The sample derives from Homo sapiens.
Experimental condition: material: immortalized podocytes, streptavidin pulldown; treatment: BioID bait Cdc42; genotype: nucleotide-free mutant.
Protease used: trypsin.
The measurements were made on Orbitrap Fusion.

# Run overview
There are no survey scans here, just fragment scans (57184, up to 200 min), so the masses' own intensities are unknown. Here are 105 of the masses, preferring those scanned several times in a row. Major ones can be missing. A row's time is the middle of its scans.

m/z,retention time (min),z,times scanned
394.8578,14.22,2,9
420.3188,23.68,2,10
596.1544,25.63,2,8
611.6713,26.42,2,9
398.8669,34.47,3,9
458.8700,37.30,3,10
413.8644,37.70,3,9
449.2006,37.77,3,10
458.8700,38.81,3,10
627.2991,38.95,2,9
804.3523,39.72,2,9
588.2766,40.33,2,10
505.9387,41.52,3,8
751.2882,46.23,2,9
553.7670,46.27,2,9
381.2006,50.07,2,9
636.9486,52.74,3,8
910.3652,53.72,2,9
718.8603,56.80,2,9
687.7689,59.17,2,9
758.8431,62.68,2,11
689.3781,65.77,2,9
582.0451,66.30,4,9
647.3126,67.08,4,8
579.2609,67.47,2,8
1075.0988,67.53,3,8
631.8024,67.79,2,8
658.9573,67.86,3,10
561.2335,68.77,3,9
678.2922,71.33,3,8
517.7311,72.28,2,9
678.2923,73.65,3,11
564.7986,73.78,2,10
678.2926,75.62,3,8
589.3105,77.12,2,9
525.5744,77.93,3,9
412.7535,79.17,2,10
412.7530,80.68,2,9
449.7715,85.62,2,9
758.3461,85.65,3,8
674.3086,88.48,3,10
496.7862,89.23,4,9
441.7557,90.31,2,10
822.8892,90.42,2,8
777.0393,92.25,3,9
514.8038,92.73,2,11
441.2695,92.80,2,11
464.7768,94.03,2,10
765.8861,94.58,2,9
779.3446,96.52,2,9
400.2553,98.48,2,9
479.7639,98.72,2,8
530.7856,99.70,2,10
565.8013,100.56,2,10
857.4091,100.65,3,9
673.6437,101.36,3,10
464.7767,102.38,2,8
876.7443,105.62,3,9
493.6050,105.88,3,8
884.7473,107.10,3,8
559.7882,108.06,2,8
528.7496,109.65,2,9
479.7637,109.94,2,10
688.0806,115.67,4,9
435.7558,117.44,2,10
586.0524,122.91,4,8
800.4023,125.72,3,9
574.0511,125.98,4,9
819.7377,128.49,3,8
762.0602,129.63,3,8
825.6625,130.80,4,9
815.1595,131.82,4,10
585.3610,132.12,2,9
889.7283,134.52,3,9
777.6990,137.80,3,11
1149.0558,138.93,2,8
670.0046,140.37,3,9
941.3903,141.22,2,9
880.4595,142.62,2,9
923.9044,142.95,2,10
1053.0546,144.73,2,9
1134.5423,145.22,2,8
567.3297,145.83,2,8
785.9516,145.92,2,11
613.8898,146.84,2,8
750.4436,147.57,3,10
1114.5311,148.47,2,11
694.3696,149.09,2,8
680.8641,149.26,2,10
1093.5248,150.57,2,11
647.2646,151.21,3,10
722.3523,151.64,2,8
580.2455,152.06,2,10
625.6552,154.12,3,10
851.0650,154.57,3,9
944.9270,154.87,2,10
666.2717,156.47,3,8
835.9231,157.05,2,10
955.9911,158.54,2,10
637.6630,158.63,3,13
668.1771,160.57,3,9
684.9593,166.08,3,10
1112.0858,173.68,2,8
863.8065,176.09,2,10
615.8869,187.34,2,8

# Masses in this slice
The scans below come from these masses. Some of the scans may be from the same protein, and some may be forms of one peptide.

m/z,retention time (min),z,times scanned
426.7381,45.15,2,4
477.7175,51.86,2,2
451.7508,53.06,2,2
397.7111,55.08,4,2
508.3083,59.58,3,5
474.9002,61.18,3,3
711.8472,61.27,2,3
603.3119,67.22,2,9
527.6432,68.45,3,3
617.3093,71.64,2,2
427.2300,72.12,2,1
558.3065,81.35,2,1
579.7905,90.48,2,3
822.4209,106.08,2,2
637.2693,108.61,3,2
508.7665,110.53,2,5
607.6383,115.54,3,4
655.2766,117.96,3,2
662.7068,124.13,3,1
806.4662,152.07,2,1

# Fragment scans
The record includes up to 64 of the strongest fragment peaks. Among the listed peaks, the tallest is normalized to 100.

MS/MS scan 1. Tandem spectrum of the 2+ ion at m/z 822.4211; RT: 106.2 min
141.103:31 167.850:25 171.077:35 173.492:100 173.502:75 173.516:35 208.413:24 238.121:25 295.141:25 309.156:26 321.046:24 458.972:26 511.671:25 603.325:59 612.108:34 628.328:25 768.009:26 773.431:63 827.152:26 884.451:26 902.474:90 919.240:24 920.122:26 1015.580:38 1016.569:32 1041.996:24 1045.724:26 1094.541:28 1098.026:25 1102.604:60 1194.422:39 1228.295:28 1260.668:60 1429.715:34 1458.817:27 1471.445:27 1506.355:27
Fragment matches:
  295.141 b3-H2O
  603.325 y6
  773.431 y8
  902.474 y9
  1260.668 y13
Candidates, best first:
#1 NTPASASLEGLAQTAGR, probability 90%
From: Transmembrane protein 237 (TMEM237, Q96Q45)

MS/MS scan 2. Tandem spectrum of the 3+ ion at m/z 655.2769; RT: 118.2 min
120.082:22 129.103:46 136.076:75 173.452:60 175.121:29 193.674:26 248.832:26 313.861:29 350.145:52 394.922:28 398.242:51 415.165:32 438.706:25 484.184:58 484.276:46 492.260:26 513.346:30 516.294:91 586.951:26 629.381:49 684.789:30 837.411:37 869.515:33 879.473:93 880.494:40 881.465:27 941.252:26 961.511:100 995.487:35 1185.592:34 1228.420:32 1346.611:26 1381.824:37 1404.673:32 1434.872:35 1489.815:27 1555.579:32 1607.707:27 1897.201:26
Fragment matches: no assignments
Candidates, best first: unidentified

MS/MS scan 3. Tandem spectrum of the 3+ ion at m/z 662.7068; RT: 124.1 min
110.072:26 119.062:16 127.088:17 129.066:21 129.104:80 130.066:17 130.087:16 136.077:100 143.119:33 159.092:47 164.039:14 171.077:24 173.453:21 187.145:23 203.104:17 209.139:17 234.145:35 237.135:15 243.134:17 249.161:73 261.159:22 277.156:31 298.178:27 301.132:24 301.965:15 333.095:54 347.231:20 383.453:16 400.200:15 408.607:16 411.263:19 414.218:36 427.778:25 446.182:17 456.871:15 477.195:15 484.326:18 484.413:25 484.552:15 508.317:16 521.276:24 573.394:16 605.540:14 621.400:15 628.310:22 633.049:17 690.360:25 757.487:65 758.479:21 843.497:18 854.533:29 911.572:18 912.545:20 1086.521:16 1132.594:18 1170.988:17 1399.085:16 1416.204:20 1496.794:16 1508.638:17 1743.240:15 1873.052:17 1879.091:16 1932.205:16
Fragment matches:
  110.072 H immonium
  129.104 y1-H2O
  130.087 y1-NH3
  136.077 Y immonium
  234.145 y2
  249.161 a2
  277.156 b2
  298.178 PSL internal
  347.231 y3
  400.200 YHV internal
  411.263 PSLL internal
  414.218 IYH internal
  427.778 y8^2
  508.317 PPSLL internal
  573.394 y5
  621.400 PPSLLL internal
  690.360 b5
  757.487 y7
  854.533 y8
  911.572 y9
  1132.594 b10
  1873.052 y17
Candidates, best first:
#1 LYIYHVTGQGPPSLLLSK, probability 99%
From: Protein FAM91A1 (FAM91A1, Q658Y4)

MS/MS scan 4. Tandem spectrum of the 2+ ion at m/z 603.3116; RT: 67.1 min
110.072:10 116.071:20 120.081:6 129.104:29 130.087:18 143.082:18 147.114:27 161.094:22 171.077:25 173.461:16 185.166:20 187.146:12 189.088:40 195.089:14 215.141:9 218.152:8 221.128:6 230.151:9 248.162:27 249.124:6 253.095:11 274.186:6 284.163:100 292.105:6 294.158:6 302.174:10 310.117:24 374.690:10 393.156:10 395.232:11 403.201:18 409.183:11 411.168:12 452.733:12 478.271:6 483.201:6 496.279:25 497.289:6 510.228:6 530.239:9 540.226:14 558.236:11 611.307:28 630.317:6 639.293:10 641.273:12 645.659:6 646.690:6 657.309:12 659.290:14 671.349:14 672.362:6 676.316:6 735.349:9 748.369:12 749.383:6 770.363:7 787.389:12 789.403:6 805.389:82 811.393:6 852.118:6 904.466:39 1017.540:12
Fragment matches:
  110.072 H immonium
  120.081 F immonium
  129.104 y1-H2O
  130.087 y1-NH3
  147.114 y1
  161.094 a2
  171.077 b2-H2O
  187.146 TL-CO internal
  189.088 b2
  195.089 GH internal
  215.141 TL internal
  230.151 y2-H2O
  248.162 y2
  249.124 TF internal
  253.095 HD internal
  284.163 b3-H2O
  294.158 VGH internal
  302.174 b3
  310.117 GHD internal
  374.690 y6^2
  395.232 y3
  403.201 y7^2
  409.183 VGHD internal
  411.168 GHDT internal
  452.733 y8^2
  478.271 y4-H2O
  496.279 y4
  611.307 y5
  748.369 y6
  787.389 y7-H2O
  805.389 y7
  811.393 b8
  904.466 y8
  1017.540 y9
Candidates, best first:
#1 STLVGHDTFTK, probability 99%
From: Streptavidin (P22629, Streptomyces avidinii), a common contaminant

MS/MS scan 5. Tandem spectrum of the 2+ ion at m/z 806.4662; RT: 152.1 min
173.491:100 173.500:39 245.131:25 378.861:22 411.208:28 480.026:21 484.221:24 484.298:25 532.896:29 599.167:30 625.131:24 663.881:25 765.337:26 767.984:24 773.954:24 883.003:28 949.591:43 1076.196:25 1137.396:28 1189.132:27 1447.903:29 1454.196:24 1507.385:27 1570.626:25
Fragment matches: no assignments
Candidates, best first: none found

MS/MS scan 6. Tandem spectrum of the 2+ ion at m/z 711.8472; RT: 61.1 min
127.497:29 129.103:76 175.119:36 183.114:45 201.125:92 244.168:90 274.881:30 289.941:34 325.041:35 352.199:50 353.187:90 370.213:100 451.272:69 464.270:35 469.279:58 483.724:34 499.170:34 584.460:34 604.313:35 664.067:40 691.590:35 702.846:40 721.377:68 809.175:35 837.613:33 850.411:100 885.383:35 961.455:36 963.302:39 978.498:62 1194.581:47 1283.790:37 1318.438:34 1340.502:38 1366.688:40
Fragment matches:
  175.119 y1
  201.125 a2
  464.270 y4
  702.846 prec-H2O^2
  721.377 y6
  850.411 y7
  978.498 y8
  1194.581 y10
Candidates, best first:
#1 EVTDKEQEFAAR, probability 90%
From: Band 4.1-like protein 3 (EPB41L3, Q9Y2J2)

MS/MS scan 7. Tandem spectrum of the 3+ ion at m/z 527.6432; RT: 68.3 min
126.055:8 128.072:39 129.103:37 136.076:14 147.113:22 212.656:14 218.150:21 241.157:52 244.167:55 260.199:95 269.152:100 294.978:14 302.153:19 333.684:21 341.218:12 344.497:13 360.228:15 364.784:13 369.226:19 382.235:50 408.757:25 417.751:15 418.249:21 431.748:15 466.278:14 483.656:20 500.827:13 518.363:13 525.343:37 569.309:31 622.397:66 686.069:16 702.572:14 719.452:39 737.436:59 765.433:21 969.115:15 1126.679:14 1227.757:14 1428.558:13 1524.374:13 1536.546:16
Fragment matches:
  129.103 y1-H2O
  147.113 y1
  218.150 y2
  333.684 b5^2
  360.228 y7^2
  408.757 y8^2
  431.748 b7^2
  525.343 y5
  569.309 b4
  622.397 y6
  719.452 y7
  737.436 a6
  765.433 b6
Candidates, best first:
#1 RPEK[+58.0055]PVPPPPPIAK, probability 70%
From: CD2-associated protein (CD2AP, Q9Y5K6), if the peptide is right

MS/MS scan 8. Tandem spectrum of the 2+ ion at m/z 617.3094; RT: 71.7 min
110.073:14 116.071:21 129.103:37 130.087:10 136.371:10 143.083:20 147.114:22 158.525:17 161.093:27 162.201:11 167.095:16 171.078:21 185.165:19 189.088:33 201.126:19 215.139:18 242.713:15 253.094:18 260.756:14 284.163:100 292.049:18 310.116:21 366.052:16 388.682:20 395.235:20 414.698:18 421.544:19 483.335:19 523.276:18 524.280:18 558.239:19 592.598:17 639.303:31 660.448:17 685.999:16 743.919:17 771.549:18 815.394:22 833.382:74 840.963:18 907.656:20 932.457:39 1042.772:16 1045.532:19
Relative to scan 4, the neutral mass is about 28.00 Da heavier. Recurring here: scan 4's b2, y1 and y3. Moved by the same mass, divided by the ion's charge: that scan's y4 to 524.280, y5 to 639.303, y6^2 to 388.682, y7 to 833.382, y8 to 932.457.
Fragment matches:
  110.073 H immonium
  129.103 y1-H2O
  130.087 y1-NH3
  147.114 y1
  161.093 a2
  171.078 b2-H2O
  189.088 b2
  215.139 TL internal
  253.094 HD internal
  284.163 b3-H2O
  310.116 GHD internal
  388.682 y6^2
  395.235 y3
  523.276 y9^2
  524.280 y4
  639.303 y5
  833.382 y7
  932.457 y8
  1045.532 y9
Candidates, best first:
#1 STLVGHDT[+27.9949]FTK, probability 65%
#2 STLVGHDTFT[+27.9949]K, probability 20%
Positional isomers that this scan does not fully resolve.
From: Streptavidin (P22629, Streptomyces avidinii), a common contaminant

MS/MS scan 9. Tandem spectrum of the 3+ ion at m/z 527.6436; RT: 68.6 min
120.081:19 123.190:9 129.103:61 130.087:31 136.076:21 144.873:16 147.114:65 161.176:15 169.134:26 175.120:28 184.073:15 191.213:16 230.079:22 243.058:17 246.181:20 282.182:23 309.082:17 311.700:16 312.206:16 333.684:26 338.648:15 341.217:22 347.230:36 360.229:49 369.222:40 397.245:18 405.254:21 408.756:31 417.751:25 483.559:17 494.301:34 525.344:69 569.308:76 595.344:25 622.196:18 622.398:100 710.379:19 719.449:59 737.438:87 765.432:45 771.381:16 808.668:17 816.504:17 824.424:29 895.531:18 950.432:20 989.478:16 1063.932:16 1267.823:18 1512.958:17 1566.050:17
Fragment matches:
  129.103 y1-H2O
  130.087 y1-NH3
  147.114 y1
  282.182 PIA internal
  311.700 y6^2
  333.684 b5^2
  360.229 y7^2
  405.254 PPPI internal
  408.756 y8^2
  525.344 y5
  569.308 b4
  622.398 y6
  719.449 y7
  737.438 a6
  765.432 b6
  816.504 y8
Candidates, best first:
#1 RPEK[+58.0055]PVPPPPPIAK, probability 70%
From: CD2-associated protein (CD2AP, Q9Y5K6), if the peptide is right

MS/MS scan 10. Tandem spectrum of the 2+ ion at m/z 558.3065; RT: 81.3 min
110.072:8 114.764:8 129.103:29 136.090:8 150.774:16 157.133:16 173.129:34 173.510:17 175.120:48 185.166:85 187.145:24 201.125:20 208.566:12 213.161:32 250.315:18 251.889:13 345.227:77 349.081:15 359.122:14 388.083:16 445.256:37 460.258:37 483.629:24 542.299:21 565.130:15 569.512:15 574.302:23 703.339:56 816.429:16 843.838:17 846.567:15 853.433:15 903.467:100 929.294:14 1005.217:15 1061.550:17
Fragment matches:
  173.129 SL-CO internal
  175.120 y1
  185.166 a2
  201.125 SL internal
  213.161 b2
  445.256 y4
  574.302 y5
  703.339 y6
  816.429 y7
  853.433 b8-NH3
  903.467 y8
Candidates, best first:
#1 LVSLEEAQAR, probability 99%
From: Rho GTPase-activating protein 31 (ARHGAP31, Q2M1Z3)

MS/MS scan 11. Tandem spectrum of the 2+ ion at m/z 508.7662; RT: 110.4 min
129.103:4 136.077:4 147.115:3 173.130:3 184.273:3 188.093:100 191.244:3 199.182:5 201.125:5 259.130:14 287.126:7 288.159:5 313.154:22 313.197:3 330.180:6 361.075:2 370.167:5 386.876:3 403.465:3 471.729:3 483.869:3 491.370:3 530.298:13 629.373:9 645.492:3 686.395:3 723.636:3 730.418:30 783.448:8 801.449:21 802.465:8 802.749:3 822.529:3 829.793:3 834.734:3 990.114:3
Fragment matches: no assignments
Candidates, best first: no reliable match

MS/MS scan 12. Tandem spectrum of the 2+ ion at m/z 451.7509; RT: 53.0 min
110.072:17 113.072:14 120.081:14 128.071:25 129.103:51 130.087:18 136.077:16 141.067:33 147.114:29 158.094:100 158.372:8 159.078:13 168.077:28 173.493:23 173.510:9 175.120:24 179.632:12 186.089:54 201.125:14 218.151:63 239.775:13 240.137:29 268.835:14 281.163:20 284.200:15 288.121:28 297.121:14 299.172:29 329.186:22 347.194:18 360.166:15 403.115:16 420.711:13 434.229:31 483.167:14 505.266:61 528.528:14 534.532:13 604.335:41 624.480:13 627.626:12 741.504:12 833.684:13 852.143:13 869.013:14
Fragment matches:
  129.103 y1-H2O
  130.087 y1-NH3
  141.067 AS-H2O internal
  147.114 y1
  158.094 a2
  159.078 AS internal
  168.077 b2-H2O
  186.089 b2
  201.125 y2-NH3
  218.151 y2
  281.163 b3-H2O
  284.200 ALV internal
  288.121 ASE internal
  299.172 b3
  329.186 y3-H2O
  347.194 y3
  434.229 y4
  505.266 y5
  604.335 y6
Candidates, best first:
#1 NALVASEAK, probability 99%
From: ARF GTPase-activating protein GIT2 (GIT2, Q14161)

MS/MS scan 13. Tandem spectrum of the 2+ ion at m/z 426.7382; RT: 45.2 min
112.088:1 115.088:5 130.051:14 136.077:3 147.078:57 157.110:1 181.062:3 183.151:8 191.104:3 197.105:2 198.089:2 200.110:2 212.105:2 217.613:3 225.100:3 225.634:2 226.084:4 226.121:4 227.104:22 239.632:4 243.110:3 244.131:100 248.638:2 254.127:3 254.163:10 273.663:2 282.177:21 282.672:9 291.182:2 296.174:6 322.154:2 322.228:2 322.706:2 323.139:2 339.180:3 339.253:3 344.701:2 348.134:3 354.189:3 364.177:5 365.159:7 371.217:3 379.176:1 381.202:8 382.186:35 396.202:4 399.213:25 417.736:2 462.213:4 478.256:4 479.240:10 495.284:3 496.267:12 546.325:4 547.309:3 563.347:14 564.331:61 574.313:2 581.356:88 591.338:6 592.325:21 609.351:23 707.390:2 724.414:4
Fragment matches:
  112.088 R-NH3 immonium
  130.051 y1-NH3
  147.078 y1
  225.100 b2-H2O
  226.084 b2-NH3
  226.121 y2-H2O
  227.104 y2-NH3
  239.632 b4-H2O^2
  243.110 b2
  244.131 y2
  248.638 b4^2
  254.163 RP internal
  296.174 b5-H2O^2
  344.701 b6-H2O^2
  371.217 a3
  381.202 b3-H2O
  382.186 b3-NH3
  399.213 b3
  417.736 prec-H2O^2
  478.256 b4-H2O
  479.240 b4-NH3
  496.267 b4
  581.356 a5
  591.338 b5-H2O
  592.325 b5-NH3
  609.351 b5
  707.390 y6-NH3
  724.414 y6
Candidates, best first:
#1 QNRPIPQ, probability 99%
From: Putative ribosomal protein eL39-like 5 (RPL39P5, Q59GN2) (or a close relative)

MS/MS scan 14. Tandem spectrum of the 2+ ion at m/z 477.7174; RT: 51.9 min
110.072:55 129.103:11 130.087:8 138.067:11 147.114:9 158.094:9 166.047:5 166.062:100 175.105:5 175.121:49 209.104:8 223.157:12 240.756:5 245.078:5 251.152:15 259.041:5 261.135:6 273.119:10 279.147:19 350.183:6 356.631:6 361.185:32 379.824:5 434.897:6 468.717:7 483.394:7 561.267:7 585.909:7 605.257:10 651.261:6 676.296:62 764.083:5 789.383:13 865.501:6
Fragment matches:
  110.072 H immonium
  138.067 a1
  158.094 y1-NH3
  166.062 b1
  175.121 y1
  245.078 ED internal
  251.152 a2
  261.135 b2-H2O
  273.119 y2-NH3
  279.147 b2
  350.183 b3
  361.185 y3
  468.717 prec-H2O^2
  605.257 y5
  676.296 y6
  789.383 y7
Candidates, best first:
#1 [+27.9949]-HIAEDADR, probability 90%
From: Tropomyosin alpha-1 chain (TPM1, P09493)

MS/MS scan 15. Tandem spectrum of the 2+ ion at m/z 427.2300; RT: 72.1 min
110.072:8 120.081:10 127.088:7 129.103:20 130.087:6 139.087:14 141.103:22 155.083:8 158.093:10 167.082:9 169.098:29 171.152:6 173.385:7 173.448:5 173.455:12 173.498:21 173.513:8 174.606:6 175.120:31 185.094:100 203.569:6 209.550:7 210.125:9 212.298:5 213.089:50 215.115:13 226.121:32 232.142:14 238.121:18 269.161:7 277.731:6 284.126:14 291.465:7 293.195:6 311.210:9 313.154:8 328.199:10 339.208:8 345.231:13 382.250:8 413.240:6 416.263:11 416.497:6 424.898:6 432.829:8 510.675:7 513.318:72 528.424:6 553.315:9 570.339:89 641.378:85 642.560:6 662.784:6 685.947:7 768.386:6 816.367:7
Fragment matches:
  141.103 PA-CO internal
  158.093 y1-NH3
  169.098 PA internal
  175.120 y1
  185.094 a2
  213.089 b2
  226.121 QP internal
  313.154 a3
  328.199 y3-NH3
  339.208 PAGL internal
  345.231 y3
  416.263 y4
  513.318 y5
  641.378 y6
Candidates, best first:
#1 PDQPAGLR, probability 98%
From: Guanine nucleotide-exchange factor SEC12 (PREB, Q9HCU5)

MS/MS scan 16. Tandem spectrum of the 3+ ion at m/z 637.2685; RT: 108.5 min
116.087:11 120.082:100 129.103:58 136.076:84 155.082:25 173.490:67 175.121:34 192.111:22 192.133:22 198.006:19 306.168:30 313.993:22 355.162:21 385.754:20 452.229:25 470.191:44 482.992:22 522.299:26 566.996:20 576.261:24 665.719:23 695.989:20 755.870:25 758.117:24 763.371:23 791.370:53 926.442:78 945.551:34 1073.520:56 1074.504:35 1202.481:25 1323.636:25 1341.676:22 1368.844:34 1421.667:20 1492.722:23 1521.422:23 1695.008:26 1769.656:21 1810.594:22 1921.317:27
Fragment matches: no assignments
Candidates, best first: unassigned

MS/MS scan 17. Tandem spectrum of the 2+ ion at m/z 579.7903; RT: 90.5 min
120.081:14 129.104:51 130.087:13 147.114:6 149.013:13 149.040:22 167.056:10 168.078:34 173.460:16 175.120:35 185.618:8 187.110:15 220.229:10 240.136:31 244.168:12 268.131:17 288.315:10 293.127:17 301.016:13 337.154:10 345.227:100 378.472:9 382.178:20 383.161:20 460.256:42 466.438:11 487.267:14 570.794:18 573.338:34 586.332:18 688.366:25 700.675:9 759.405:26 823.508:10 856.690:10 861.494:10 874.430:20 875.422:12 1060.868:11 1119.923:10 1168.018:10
Fragment matches: no assignments
Candidates, best first: unassigned

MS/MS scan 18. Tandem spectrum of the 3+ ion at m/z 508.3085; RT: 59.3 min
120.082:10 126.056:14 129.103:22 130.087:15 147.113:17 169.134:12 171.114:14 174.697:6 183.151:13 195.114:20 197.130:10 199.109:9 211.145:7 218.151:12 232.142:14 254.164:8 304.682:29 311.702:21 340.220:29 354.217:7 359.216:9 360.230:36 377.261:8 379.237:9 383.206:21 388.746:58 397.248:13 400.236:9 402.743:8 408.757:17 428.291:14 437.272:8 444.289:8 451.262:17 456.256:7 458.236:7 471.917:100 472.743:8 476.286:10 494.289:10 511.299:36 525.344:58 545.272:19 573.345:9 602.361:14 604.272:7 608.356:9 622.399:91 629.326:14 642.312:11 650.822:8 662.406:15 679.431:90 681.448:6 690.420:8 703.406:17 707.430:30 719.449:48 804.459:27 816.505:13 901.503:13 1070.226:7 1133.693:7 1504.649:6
Fragment matches:
  129.103 y1-H2O
  130.087 y1-NH3
  147.113 y1
  169.134 PV-CO internal
  183.151 PI-CO internal
  195.114 PP internal
  197.130 PV internal
  211.145 PI internal
  218.151 y2
  254.164 b2
  304.682 b5^2
  311.702 y6^2
  354.217 b6^2
  360.230 y7^2
  379.237 PPIA internal
  383.206 b3
  402.743 b7^2
  408.757 y8^2
  428.291 y4
  511.299 b4
  525.344 y5
  573.345 PPPPIA internal
  608.356 b5
  622.399 y6
  679.431 a6
  707.430 b6
  719.449 y7
  816.505 y8
Candidates, best first:
#1 RPEKPVPPPPPIAK, probability 99%
From: CD2-associated protein (CD2AP, Q9Y5K6)

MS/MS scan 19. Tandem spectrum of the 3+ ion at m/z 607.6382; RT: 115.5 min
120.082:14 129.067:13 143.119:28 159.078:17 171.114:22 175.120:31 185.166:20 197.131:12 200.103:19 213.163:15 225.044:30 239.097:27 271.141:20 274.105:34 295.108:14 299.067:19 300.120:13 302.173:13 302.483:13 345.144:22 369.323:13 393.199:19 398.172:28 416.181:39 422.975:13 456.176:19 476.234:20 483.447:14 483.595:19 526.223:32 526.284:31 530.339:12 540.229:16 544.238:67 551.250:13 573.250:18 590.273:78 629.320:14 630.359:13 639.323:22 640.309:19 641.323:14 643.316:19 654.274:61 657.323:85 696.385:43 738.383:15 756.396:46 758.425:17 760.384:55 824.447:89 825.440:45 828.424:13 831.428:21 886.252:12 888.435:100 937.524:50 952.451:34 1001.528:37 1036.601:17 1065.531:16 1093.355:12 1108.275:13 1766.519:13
Fragment matches:
  159.078 b2
  175.120 y1
  271.141 AAQ internal
  274.105 b3
  345.144 b4
  393.199 y3
  398.172 b5-H2O
  416.181 b5
  476.234 y4-CH4SO
  526.223 b6-H2O
  540.229 y4
  544.238 b6
  590.273 y5-CH4SO
  639.323 b7-H2O
  640.309 b7-NH3
  654.274 y5
  657.323 b7
  738.383 b8-H2O
  756.396 b8
  760.384 y7-CH4SO
  952.451 y9
  1001.528 y10-CH4SO
  1065.531 y10
Candidates, best first:
#1 TGDAAQIVIGAGINM[+15.9949]AM[+15.9949]R, probability 99%
From: Bifunctional ligase/repressor BirA (birA, P06709, Escherichia coli), a common contaminant

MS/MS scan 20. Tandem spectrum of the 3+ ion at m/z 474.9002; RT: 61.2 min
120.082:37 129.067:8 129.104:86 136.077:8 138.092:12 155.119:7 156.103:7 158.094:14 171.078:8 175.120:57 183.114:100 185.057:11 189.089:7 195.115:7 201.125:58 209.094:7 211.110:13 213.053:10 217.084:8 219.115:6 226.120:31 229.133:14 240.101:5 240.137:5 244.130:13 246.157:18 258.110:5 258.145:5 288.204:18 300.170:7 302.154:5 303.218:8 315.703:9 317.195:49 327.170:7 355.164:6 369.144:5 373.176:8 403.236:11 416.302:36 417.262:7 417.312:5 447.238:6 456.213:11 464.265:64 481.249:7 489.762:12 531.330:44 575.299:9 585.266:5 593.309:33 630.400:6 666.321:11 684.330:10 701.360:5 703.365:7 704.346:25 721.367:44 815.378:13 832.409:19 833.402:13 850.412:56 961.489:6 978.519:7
The same neutral mass as scan 6, at another charge and at about the same time. Recurring here: scan 6's y1, y4, y6 and y7.
Fragment matches:
  120.082 F immonium
  158.094 y1-NH3
  175.120 y1
  189.089 TD-CO internal
  201.125 a2
  211.110 b2-H2O
  217.084 TD internal
  219.115 FA internal
  229.133 y2-NH3
  240.101 EQ-H2O internal
  240.137 KE-H2O internal
  244.130 DK internal
  246.157 y2
  258.110 EQ internal
  258.145 KE internal
  300.170 y3-NH3
  317.195 y3
  355.164 DKE-H2O internal
  373.176 DKE internal
  447.238 y4-NH3
  464.265 y4
  481.249 y8-NH3^2
  489.762 y8^2
  575.299 y5-H2O
  593.309 y5
  684.330 b6-H2O
  704.346 y6-NH3
  721.367 y6
  832.409 y7-H2O
  850.412 y7
  961.489 y8-NH3
Candidates, best first:
#1 EVTDKEQEFAAR, probability 99%
From: Band 4.1-like protein 3 (EPB41L3, Q9Y2J2)

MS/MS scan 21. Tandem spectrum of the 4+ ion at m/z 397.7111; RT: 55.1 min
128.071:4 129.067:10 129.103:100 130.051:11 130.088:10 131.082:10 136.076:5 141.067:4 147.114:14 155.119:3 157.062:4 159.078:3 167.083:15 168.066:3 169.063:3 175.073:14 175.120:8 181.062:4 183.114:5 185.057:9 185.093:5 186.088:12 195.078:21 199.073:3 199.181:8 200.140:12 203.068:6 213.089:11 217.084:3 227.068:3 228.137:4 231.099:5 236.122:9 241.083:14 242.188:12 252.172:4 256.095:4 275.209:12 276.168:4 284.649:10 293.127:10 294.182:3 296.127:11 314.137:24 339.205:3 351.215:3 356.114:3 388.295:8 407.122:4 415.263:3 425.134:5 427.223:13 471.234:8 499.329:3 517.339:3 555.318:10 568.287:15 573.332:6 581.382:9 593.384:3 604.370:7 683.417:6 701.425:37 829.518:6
Fragment matches:
  129.103 y1-H2O
  130.088 y1-NH3
  147.114 y1
  231.099 a2
  241.083 b2-H2O
  275.209 y2
  296.127 PSE-H2O internal
  314.137 PSE internal
  351.215 y6^2
  356.114 b3-H2O
  388.295 y3
  415.263 y7^2
  427.223 PSEL internal
  499.329 y4-H2O
  517.339 y4
  555.318 PSELK internal
  604.370 y5
  683.417 y6-H2O
  701.425 y6
  829.518 y7
Candidates, best first:
#1 EEDSANLKPSELKK, probability 99%
From: CD2-associated protein (CD2AP, Q9Y5K6)

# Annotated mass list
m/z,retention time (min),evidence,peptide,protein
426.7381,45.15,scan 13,QNRPIPQ,RPL39P5 (or a close relative)
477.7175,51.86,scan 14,[+27.9949]-HIAEDADR,TPM1
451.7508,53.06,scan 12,NALVASEAK,GIT2
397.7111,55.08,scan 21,EEDSANLKPSELKK,CD2AP
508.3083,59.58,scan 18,RPEKPVPPPPPIAK,CD2AP
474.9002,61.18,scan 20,EVTDKEQEFAAR,EPB41L3
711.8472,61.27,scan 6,EVTDKEQEFAAR,EPB41L3
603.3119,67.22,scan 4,STLVGHDTFTK,"Streptavidin (P22629) of Streptomyces avidinii, a contaminant"
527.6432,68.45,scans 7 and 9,RPEK[+58.0055]PVPPPPPIAK (uncertain),"CD2AP, if the peptide is right"
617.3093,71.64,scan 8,STLVGHDT[+27.9949]FTK (site uncertain),"Streptavidin (P22629) of Streptomyces avidinii, a contaminant"
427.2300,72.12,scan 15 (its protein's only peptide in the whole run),PDQPAGLR,PREB (rests on one peptide)
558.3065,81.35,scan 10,LVSLEEAQAR,ARHGAP31
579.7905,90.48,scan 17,not assigned,-
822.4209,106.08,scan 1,NTPASASLEGLAQTAGR,TMEM237
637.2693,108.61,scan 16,not assigned,-
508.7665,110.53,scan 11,not assigned,-
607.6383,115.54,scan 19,TGDAAQIVIGAGINM[+15.9949]AM[+15.9949]R,"birA of Escherichia coli, a contaminant"
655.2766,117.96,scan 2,not assigned,-
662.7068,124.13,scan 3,LYIYHVTGQGPPSLLLSK,FAM91A1
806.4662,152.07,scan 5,not assigned,-

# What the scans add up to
- Scans 18 and 21: 2 peptides of CD2-associated protein (CD2AP, Q9Y5K6). These scans cover residues 412-425 and 524-537 of its 639 residues. Scans 7 and 9 may belong here too.